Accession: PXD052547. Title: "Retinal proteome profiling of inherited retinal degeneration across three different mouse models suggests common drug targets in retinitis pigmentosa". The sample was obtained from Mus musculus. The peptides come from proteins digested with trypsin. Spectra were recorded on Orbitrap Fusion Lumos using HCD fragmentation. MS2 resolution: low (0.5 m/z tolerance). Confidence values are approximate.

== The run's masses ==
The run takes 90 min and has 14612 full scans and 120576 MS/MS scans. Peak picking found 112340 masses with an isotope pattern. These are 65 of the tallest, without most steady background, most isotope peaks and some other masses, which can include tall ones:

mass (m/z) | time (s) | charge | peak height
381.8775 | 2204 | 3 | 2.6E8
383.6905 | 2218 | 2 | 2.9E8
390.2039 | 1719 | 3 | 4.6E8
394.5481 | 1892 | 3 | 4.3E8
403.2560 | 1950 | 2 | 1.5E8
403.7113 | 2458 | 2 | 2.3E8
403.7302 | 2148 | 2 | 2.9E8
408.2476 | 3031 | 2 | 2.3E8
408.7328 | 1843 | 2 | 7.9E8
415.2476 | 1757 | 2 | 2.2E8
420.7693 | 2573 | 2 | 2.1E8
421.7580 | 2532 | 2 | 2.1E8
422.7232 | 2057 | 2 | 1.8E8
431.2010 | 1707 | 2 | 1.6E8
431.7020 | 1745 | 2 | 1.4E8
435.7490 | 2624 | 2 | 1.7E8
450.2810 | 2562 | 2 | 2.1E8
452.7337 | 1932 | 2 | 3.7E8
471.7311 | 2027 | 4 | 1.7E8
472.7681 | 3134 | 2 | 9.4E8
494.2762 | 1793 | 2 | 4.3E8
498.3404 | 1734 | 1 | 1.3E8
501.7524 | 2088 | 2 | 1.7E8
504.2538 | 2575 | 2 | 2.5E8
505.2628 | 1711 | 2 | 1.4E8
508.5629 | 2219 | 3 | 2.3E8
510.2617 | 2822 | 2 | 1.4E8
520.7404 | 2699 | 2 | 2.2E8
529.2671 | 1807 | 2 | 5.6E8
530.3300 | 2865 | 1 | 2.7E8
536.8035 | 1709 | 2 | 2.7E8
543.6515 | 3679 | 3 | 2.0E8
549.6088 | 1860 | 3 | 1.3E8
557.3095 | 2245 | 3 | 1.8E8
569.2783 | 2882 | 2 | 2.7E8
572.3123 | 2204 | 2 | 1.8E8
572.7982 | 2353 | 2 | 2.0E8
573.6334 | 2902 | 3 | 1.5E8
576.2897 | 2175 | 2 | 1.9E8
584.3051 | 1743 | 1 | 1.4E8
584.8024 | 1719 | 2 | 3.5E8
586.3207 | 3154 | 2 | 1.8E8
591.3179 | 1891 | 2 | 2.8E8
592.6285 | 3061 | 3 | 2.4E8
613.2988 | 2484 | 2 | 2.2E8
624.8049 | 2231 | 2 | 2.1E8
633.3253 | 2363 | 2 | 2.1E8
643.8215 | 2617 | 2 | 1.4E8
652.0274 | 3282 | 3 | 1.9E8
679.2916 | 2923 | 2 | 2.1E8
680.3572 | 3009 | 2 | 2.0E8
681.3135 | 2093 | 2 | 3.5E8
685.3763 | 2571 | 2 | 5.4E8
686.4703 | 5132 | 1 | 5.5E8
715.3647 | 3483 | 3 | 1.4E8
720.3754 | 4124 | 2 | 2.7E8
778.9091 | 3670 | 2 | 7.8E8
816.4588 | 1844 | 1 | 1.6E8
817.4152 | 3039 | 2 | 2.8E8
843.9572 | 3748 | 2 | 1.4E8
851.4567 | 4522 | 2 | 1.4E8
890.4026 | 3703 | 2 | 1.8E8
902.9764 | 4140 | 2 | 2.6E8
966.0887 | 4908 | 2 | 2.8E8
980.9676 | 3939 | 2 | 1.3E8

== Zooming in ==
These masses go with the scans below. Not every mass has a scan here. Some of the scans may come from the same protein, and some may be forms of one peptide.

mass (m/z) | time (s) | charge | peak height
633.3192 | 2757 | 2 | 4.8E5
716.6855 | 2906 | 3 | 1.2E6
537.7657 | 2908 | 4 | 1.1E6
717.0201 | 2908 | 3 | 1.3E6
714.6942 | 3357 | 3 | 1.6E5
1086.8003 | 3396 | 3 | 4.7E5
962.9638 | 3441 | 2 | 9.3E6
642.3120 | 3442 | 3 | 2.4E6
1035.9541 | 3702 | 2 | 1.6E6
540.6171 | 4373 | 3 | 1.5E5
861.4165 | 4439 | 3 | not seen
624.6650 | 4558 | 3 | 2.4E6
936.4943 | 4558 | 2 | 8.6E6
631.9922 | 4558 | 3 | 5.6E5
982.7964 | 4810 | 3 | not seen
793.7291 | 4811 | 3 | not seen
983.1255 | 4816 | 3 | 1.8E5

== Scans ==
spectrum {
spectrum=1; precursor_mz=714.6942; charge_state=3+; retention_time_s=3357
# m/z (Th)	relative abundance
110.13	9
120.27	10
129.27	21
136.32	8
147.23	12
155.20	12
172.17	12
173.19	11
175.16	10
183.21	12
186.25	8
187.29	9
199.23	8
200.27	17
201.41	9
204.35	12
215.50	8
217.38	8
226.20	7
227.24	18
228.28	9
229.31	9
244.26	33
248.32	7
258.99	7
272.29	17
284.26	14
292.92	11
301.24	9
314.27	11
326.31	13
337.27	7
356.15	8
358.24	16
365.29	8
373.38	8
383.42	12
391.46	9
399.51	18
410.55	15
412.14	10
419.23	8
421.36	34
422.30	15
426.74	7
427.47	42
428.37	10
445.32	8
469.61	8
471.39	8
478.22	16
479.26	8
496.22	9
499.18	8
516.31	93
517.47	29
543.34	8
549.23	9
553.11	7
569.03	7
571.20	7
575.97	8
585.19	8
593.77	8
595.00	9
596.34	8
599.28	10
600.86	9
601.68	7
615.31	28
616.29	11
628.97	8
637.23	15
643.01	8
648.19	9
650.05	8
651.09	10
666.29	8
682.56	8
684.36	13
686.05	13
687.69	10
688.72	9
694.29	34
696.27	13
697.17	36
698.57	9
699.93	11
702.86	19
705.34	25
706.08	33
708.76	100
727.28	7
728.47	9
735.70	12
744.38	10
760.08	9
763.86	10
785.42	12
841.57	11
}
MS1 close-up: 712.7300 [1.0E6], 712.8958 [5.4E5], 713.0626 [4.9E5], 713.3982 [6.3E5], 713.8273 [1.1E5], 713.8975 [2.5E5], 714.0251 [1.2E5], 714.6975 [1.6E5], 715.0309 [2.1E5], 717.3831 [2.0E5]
Peak identities: y1 175.16; y2 272.29; y3 419.23; y4 516.31; y5 615.31; y6 744.38; y7 841.57; y7^2 421.36; b2 200.27; b3 314.27; b4 427.47; b11^2 593.77; b12^2 651.09; b14^2 763.86; a2 172.17; p-18^3 708.76; immonium F 120.27; b4+i 428.37; y4+i 517.47; y5+i 616.29
Sequences that fit:
* KANIPIM[+15.9949]DTGENPEVPFPR picked at isotope +1 | highly likely
Source protein: V-type proton ATPase 116 kDa subunit a 1 (Atp6v0a1, Q9Z1G4)

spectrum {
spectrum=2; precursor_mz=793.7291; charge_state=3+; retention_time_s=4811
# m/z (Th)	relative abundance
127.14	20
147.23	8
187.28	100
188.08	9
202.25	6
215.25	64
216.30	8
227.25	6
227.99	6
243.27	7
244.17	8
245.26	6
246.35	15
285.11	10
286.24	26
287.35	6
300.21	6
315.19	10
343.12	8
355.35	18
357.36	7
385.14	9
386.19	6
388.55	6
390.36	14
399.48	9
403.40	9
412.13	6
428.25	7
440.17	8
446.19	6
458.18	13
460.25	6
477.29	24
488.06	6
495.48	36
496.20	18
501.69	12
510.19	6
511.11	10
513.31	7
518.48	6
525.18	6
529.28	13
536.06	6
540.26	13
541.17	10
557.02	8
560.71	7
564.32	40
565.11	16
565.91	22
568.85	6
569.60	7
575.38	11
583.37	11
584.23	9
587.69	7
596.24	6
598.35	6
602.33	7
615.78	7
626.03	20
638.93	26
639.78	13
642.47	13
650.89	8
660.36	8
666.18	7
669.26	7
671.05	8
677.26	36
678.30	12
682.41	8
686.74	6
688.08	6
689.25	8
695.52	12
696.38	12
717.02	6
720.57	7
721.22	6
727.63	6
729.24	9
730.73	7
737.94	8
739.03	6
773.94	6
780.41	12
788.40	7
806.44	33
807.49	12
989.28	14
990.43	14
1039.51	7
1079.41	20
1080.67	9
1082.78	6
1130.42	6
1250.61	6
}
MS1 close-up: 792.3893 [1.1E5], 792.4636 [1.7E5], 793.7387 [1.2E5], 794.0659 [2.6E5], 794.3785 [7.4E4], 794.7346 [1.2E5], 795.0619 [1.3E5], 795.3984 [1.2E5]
Peak identities: y1 147.23; y2 246.35; y4 390.36; y5 477.29; y6 564.32; y7 677.26; y8 806.44; y10 1079.41; y11 1250.61; y11^2 626.03; y12^2 682.41; b2 215.25; b3 286.24; b4 343.12; b5 458.18; b6 529.28; b13^2 650.89; y7-17 660.36; y8-18 788.40; b5-18 440.17; b7-18 598.35; a2 187.28; y3-18 or a4 315.19; y7+i 678.30; y8+i 807.49
Sequences that fit:
* DVAGDASESALLK[+43.0058]C[+57.0215]IELSSGSVK | highly likely
Source protein: Sodium/potassium-transporting ATPase subunit alpha-3 (Atp1a3, Q6PIC6)

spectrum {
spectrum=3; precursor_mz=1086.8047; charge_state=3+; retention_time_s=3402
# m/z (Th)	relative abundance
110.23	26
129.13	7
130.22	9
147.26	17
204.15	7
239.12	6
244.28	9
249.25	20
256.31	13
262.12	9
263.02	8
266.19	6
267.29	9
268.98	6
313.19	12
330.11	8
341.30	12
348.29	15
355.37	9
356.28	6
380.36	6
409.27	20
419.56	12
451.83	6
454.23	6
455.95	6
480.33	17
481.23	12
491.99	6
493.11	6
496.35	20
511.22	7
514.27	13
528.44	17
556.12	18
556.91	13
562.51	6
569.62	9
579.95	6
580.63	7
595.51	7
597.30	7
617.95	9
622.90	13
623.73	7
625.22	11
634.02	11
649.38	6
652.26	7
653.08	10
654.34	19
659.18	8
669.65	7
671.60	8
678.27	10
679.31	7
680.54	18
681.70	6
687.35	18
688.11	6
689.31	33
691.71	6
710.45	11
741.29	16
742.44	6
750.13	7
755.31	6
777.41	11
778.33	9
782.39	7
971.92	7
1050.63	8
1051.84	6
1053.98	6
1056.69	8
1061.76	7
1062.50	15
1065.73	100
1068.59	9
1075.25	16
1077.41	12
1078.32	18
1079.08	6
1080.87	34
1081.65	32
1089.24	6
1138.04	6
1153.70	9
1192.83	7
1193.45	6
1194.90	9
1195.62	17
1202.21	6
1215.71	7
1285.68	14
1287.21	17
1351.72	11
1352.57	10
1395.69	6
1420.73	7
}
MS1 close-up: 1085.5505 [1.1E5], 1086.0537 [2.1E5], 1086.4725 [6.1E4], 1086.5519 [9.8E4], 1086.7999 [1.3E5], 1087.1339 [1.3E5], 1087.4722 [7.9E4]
Peak identities: y1 147.26; y2 262.12; y3 409.27; y4 496.35; y5 597.30; y6 654.34; y7 741.29; y23^2 1351.72; b2 249.25; b3 348.29; b5 556.12; b6 687.35; b10^2 625.22; b11^2 689.31; b16^2 971.92; b20^2 1194.90; y1-18 129.13; y1-17 130.22; y2-18 244.28; b3-18 330.11; p-18^3 1080.87; immonium H 110.23; y7+i 742.44
Sequences that fit:
* M[+15.9949]TVAHMWFDNQIHEADTTEDQSGTSFDK picked at isotope +1 | more likely than not
* M[+15.9949]TVAHMWFDNQIHEADTTEDQ[+0.9840]SGTSFDK | less likely
Source protein: Sodium/potassium-transporting ATPase subunit alpha-3 (Atp1a3, Q6PIC6)

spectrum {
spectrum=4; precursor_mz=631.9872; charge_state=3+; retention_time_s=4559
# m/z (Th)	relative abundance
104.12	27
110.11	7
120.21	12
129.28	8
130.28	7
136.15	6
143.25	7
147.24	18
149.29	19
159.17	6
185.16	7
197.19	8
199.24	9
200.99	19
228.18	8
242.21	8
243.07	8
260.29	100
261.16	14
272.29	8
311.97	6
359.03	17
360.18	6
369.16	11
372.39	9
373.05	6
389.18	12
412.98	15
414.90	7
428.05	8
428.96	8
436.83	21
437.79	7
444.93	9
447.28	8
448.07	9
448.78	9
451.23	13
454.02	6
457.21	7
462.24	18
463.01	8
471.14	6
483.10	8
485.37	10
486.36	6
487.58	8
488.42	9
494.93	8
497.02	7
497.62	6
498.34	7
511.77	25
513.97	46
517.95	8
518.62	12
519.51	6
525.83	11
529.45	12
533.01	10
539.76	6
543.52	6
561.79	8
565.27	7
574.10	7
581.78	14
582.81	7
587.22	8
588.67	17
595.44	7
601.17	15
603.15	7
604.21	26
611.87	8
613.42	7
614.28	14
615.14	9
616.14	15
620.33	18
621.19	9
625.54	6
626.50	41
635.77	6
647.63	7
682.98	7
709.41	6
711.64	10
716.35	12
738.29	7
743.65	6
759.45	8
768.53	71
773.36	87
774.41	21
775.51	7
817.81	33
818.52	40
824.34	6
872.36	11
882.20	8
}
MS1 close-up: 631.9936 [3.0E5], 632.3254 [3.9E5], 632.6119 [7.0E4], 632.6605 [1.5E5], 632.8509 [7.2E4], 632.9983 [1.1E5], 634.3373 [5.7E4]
Peak identities: y1 147.24; y2 260.29; y3 389.18; y4 488.42; y6 716.35; y7 773.36; y8 872.36; y8^2 436.83; y13^2 711.64; y14^2 768.53; y16^2 882.20; b7 824.34; b8^2 462.24; b9^2 511.77; b2-17 or y2-17 243.07; b3 or y6^2 359.03; b15^2 or y15^2 817.81; immonium M 104.12; y7+i 774.41
Sequences that fit:
* MQVNAEEVVVGDLVEIK with a sodium ion in place of a proton (+21.982 Da) (unlocalised) | highly likely
Source protein: Sodium/potassium-transporting ATPase subunit alpha-3 (Atp1a3, Q6PIC6)

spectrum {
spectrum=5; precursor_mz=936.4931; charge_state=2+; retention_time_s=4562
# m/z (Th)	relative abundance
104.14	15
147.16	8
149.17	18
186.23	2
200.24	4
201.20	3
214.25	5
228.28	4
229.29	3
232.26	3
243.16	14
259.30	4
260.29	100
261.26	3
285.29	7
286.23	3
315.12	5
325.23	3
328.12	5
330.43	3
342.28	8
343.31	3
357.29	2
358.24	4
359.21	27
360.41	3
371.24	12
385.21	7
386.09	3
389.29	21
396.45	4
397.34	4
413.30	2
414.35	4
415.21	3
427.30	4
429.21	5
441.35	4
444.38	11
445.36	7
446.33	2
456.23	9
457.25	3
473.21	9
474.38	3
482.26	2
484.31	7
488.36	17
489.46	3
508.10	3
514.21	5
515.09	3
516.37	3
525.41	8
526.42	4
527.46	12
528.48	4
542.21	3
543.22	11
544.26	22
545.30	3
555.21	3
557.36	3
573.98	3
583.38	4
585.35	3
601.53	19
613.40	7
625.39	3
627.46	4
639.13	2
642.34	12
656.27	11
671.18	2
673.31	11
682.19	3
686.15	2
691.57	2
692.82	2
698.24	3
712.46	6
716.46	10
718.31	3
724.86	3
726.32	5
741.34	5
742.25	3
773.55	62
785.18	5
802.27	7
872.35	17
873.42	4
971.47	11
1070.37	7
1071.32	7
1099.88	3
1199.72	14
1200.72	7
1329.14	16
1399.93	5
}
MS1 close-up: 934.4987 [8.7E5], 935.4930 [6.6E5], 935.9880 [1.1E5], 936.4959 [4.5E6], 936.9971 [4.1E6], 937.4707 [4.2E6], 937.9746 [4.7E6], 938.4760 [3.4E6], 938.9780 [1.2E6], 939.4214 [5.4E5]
Compared with scan 4, this peptide measures about 21.97 Da lighter. Shared peaks include that scan's y1, y2, y3, y4, y6, y7 and y8.
Peak identities: y1 147.16; y2 260.29; y3 389.29; y4 488.36; y5 601.53; y6 716.46; y7 773.55; y8 872.35; y9 971.47; y11 1199.72; b3 359.21; b4 473.21; b5 544.26; b6 673.31; y3-18 371.24; y5-18 583.38; b2-17 243.16; b3-17 342.28; b4-17 456.23; b6-17 656.27; a5 516.37; b3+i 360.41; b4-17+i 457.25; b4+i 474.38; y4+i 489.46; b5+i 545.30; y11+i 1200.72
Sequences that fit:
* MQVNAEEVVVGDLVEIK | almost certain
Source protein: Sodium/potassium-transporting ATPase subunit alpha-3 (Atp1a3, Q6PIC6)

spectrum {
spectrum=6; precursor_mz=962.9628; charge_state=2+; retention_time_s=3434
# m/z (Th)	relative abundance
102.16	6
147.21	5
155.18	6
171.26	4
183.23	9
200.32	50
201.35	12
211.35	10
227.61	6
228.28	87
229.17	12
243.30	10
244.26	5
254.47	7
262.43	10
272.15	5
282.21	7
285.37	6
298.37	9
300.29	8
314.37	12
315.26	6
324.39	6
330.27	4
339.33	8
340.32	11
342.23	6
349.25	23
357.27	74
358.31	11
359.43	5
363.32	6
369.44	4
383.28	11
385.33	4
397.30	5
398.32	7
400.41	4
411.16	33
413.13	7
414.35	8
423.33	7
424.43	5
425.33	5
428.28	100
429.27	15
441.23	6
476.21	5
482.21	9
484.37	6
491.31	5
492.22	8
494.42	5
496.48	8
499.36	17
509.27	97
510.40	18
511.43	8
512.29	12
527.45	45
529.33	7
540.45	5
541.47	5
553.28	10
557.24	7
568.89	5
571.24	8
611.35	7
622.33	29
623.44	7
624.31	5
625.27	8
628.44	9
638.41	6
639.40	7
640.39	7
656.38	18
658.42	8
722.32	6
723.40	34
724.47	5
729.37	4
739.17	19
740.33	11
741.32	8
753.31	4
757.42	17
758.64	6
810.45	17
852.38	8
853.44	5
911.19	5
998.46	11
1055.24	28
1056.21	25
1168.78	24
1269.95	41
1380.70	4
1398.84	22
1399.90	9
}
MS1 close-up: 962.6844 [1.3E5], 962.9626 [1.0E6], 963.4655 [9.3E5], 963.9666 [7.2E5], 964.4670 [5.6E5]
Peak identities: y1 147.21; y3 349.25; y4 509.27; y5 622.33; y6 723.40; y7 810.45; y9 998.46; y11 1168.78; b2 228.28; b3 357.27; b4 428.28; b5 527.45; b6 656.38; b7 757.42; y4-18 491.31; y4-17 492.22; y13-18 1380.70; b3-18 339.33; b3-17 340.32; b6-18 638.41; b6-17 639.40; a2 200.32; a4 400.41; a5 499.36; a6 628.44; a7 729.37; y13 or b14-18 1398.84; b3+i 358.31; b4+i 429.27; y5+i 623.44; y6+i 724.47
Sequences that fit:
* NLEAVETLGSTSTIC[+57.0215]SDK | almost certain
Source protein: Sodium/potassium-transporting ATPase subunit alpha-3 (Atp1a3, Q6PIC6) (or a close relative)

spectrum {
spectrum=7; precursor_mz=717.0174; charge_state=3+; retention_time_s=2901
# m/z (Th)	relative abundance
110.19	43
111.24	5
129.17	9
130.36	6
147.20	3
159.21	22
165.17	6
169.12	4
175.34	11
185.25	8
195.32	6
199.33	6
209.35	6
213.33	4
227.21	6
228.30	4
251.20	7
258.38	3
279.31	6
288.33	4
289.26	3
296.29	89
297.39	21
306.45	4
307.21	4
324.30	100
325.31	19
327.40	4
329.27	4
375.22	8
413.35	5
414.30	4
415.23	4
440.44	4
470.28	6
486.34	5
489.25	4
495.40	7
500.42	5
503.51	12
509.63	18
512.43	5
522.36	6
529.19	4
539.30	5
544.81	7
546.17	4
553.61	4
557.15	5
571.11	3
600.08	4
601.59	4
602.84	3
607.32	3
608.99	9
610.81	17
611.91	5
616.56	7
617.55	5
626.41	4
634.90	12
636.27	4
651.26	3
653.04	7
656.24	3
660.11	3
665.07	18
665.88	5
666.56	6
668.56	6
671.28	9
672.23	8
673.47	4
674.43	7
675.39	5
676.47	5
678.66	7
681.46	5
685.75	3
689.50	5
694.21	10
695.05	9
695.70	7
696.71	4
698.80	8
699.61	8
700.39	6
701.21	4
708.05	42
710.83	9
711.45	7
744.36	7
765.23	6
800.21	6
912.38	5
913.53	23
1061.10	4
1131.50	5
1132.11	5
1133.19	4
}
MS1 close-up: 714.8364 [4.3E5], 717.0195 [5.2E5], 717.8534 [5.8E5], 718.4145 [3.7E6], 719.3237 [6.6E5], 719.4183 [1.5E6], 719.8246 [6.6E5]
Peak identities: y1 175.34; y2 288.33; y4 503.51; y5 616.56; y11^2 634.90; y17^3 671.28; b2 324.30; b8^2 509.63; b10^2 608.99; b12-18^2 694.21; a2 296.29; p-18^3 710.83; immonium H 110.19; immonium W 159.21
Sequences that fit:
* HWPEWGSHAQTSQIQSIR picked at isotope +1 | about even
* HWPEWGSHAQ[+0.9840]TSQIQSIR | less likely
Source protein: Beta-crystallin A1 (Cryba1, P02525), if the peptide is right

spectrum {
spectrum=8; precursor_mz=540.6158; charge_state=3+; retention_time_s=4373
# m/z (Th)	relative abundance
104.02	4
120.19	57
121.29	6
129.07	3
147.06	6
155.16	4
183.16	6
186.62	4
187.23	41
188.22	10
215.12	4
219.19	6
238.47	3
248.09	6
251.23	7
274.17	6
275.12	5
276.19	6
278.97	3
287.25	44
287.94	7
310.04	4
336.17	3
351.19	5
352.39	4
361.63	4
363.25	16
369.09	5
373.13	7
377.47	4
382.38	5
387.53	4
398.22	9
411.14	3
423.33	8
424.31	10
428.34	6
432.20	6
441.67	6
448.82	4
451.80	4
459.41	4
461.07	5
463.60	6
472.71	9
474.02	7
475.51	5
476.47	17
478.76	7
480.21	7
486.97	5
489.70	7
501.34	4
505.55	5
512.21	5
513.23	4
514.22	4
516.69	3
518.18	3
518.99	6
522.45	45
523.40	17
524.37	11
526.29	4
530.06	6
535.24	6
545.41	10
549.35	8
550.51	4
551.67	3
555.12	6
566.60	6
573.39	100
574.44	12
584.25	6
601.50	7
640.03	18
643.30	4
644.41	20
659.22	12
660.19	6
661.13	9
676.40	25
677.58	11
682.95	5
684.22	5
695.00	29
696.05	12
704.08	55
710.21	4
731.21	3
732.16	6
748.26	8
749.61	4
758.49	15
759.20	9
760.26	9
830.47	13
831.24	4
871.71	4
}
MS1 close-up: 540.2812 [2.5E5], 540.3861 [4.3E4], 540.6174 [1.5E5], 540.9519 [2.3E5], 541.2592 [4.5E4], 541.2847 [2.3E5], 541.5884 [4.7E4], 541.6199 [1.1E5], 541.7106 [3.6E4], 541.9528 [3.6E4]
Peak identities: y1 147.06; y2 276.19; y6 661.13; y8^2 423.33; b2 274.17; b3 373.13; b3^2 187.23; b11^2 573.39; y6-17 or b6-18 644.41
Sequences that fit:
* SWVN[+0.9840]SSLLASVQAEK | less likely
Source protein: Zinc finger C2HC domain-containing protein 1C (Zc2hc1c, Q8CCG1), if the peptide is right

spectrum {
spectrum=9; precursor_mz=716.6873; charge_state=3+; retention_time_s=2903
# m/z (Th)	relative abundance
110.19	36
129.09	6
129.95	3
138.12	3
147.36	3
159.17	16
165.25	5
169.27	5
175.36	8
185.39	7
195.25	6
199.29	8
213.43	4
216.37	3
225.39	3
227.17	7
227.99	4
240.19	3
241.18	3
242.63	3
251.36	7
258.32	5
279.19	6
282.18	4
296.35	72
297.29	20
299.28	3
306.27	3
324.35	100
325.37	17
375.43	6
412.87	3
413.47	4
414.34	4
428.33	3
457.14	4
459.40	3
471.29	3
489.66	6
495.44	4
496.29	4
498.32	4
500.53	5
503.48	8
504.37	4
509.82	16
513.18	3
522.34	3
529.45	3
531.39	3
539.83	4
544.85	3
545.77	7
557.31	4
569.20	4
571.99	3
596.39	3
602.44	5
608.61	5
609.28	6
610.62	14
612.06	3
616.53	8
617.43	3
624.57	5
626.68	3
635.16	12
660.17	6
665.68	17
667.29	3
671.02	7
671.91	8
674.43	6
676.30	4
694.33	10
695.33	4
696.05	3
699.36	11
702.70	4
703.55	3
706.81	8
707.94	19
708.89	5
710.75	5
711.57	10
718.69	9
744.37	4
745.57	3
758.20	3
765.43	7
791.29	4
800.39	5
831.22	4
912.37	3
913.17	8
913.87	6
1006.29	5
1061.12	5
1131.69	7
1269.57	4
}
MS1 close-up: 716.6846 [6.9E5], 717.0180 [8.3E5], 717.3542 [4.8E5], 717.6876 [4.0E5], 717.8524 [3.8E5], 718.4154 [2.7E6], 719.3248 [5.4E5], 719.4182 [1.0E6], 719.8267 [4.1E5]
Peak identities: y1 175.36; y3 375.43; y4 503.48; y5 616.53; y10 1131.69; y11^2 635.16; y16^2 913.17; y17^2 1006.29; b2 324.35; b2-18 306.27; a2 296.35; immonium H 110.19; immonium W 159.17; y5+i 617.43
Sequences that fit:
* HWPEWGSHAQTSQIQSIR | almost certain
Source protein: Beta-crystallin A1 (Cryba1, P02525)

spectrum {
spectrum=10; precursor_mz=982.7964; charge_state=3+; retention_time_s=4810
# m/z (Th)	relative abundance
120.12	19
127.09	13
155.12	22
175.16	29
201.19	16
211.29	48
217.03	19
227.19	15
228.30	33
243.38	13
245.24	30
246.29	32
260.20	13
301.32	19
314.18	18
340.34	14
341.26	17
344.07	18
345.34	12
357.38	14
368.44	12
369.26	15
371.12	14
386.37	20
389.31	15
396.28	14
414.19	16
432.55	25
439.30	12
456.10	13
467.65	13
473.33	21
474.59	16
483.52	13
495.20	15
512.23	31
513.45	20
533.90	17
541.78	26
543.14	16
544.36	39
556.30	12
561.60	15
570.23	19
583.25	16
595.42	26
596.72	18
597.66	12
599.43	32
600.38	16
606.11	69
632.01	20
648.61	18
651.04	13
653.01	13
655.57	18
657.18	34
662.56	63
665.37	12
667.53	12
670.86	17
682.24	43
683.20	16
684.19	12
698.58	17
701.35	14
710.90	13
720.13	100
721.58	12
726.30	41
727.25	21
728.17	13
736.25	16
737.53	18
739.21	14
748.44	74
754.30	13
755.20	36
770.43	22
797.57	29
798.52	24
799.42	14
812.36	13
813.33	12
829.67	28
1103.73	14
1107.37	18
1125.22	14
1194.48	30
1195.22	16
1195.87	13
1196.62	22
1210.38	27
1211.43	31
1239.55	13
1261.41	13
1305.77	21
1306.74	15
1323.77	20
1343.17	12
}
Peak identities: y1 175.16; y2 246.29; y4 595.42; y5 682.24; y6 829.67; y9 1194.48; y11^2 720.13; y12^2 748.44; b2 228.30; b11^2 606.11; b12 1323.77; b12^2 662.56; b13^2 726.30; b14^2 755.20; y5-17 665.37; immonium F 120.12; y5+i 683.20
Sequences that fit:
* ARPPGQEMVDELQGPFSYDFSYWAR | almost certain
Source protein: BOS complex subunit NOMO1 (Nomo1, Q6GQT9)

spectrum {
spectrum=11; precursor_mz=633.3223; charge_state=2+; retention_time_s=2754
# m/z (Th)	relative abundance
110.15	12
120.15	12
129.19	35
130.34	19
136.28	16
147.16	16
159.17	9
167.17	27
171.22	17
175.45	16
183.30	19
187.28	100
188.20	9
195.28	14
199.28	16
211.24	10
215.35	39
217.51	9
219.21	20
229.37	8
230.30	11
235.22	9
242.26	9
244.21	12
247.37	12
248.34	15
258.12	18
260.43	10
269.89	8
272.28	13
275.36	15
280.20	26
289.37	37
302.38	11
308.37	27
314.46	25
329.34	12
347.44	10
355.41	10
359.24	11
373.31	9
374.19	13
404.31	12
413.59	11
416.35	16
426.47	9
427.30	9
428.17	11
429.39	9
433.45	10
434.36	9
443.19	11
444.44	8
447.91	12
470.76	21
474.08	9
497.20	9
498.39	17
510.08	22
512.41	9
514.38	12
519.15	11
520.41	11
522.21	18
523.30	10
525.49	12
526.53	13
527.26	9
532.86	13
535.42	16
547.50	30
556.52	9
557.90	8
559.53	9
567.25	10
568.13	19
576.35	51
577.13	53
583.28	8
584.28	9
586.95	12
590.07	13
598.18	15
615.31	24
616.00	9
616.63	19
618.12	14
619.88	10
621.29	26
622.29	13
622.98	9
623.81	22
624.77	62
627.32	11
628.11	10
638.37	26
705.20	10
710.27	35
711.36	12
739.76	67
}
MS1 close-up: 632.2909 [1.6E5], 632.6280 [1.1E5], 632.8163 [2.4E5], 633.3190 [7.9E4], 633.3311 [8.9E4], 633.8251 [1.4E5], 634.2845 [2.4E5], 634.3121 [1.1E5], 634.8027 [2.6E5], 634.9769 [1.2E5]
Peak identities: y1 147.16; y3 347.44; y5 547.50; y6 710.27; b2 215.35; b3 329.34; b5 556.52; y1-18 129.19; a2 187.28; p-18^2 624.77; immonium Y 136.28; y6+i 711.36
Sequences that fit:
* TLNNLYAEAEK | about even
Source protein: Golgin subfamily A member 7 (Golga7, Q91W53), if the peptide is right

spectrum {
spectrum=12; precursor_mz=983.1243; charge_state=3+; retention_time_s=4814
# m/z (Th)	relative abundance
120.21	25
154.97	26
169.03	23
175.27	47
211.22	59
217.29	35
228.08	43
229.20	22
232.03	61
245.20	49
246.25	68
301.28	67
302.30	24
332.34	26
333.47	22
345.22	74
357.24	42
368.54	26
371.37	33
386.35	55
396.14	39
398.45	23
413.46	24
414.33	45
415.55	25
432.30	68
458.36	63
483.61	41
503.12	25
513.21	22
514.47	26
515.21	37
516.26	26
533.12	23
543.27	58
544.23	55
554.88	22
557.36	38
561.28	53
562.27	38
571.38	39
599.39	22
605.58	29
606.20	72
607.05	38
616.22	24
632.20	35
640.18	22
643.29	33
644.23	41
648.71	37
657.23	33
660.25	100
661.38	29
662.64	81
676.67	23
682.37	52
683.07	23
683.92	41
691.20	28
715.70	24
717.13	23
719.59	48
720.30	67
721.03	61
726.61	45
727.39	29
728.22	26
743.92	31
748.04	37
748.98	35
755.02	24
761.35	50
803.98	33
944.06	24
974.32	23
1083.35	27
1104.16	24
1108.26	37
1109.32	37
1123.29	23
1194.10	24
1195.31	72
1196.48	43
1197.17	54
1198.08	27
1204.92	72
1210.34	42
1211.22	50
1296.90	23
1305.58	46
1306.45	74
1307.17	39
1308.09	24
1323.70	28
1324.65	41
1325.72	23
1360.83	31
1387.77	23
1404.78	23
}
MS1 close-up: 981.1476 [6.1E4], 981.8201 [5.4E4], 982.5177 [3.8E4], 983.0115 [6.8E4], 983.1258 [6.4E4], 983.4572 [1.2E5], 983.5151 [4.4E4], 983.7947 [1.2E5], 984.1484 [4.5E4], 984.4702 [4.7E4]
Peak identities: y1 175.27; y2 246.25; y3 432.30; y5 682.37; b12 1323.70; b12^2 662.64; b13^2 726.61; b14^2 755.02; y3-18 414.33; b2 or y2-18 228.08; immonium F 120.21
Sequences that fit:
* ARPPGQEMVDELQGPFSYDFSYWAR picked at isotope +1 | more likely than not
Source protein: BOS complex subunit NOMO1 (Nomo1, Q6GQT9), if the peptide is right

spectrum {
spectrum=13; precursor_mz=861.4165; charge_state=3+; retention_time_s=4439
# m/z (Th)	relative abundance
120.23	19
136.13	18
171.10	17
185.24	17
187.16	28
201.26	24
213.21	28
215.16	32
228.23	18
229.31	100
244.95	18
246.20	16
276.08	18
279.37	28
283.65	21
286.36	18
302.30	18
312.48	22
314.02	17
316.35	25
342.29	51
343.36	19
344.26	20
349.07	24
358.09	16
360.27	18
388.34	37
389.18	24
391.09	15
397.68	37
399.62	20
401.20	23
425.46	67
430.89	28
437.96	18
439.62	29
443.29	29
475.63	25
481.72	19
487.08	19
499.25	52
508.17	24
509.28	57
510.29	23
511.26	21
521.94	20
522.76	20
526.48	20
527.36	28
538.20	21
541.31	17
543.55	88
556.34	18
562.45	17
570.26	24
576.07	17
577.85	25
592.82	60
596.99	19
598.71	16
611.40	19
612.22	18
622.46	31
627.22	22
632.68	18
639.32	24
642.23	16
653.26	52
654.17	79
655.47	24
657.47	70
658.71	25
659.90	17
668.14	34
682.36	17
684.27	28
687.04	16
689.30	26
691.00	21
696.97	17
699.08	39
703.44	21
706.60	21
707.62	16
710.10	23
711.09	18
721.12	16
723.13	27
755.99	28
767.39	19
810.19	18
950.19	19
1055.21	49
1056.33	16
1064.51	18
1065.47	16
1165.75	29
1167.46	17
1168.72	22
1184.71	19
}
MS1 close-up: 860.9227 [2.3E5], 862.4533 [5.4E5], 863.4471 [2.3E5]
Relative to scan 6, the neutral mass is about 657.32 Da heavier. Shared peaks include scan 6's y3, y4, y5 and y11. Shifted by that mass: scan 6's b5 to 1184.71 (b10 here).
Peak identities: y3 349.07; y4 509.28; y5 622.46; y11 1168.72; b3 388.34; b7^2 443.29; b9^2 543.55; b10 1184.71; b10^2 592.82; b11^2 657.47; b12-18^2 699.08; a3 360.27; y4+i 510.29
Sequences that fit:
* NC[+57.0215]LVK[+43.0058]NLEAVETLGSTSTIC[+57.0215]SDK | highly likely
Source protein: Sodium/potassium-transporting ATPase subunit alpha-3 (Atp1a3, Q6PIC6) (or a close relative)

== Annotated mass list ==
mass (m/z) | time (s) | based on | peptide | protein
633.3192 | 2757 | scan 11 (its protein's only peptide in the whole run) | TLNNLYAEAEK (uncertain) | Golga7, if the peptide is right (rests on one peptide)
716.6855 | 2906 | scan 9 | HWPEWGSHAQTSQIQSIR | Cryba1
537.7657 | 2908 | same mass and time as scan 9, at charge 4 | HWPEWGSHAQTSQIQSIR | Cryba1
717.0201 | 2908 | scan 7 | HWPEWGSHAQTSQIQSIR picked at isotope +1 (uncertain) | Cryba1, if the peptide is right
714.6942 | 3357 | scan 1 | KANIPIM[+15.9949]DTGENPEVPFPR picked at isotope +1 | Atp6v0a1
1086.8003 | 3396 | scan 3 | M[+15.9949]TVAHMWFDNQIHEADTTEDQSGTSFDK picked at isotope +1 (modification uncertain) | Atp1a3
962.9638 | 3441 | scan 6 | NLEAVETLGSTSTIC[+57.0215]SDK | Atp1a3 (or a close relative)
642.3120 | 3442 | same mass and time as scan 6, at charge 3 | NLEAVETLGSTSTIC[+57.0215]SDK | Atp1a3 (or a close relative)
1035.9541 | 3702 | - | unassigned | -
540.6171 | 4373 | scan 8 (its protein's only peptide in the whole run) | SWVN[+0.9840]SSLLASVQAEK (only a guess) | Zc2hc1c, if the peptide is right (rests on one peptide)
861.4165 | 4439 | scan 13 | NC[+57.0215]LVK[+43.0058]NLEAVETLGSTSTIC[+57.0215]SDK | Atp1a3 (or a close relative)
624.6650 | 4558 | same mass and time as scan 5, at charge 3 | MQVNAEEVVVGDLVEIK | Atp1a3
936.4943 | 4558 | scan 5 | MQVNAEEVVVGDLVEIK | Atp1a3
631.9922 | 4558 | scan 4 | MQVNAEEVVVGDLVEIK + a sodium ion in place of a proton (+21.982 Da) (site open) | Atp1a3
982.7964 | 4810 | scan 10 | ARPPGQEMVDELQGPFSYDFSYWAR | Nomo1
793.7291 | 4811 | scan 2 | DVAGDASESALLK[+43.0058]C[+57.0215]IELSSGSVK | Atp1a3
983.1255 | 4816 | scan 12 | ARPPGQEMVDELQGPFSYDFSYWAR picked at isotope +1 (uncertain) | Nomo1, if the peptide is right

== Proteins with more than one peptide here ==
- Scans 2, 3, 4, 5, 6 and 13: 5 peptides of Sodium/potassium-transporting ATPase subunit alpha-3 (Atp1a3, Q6PIC6). These scans cover residues 168-184, 345-367, 376-403 and 436-458 of its 1013 residues. 2 of the peptides could also come from a close relative.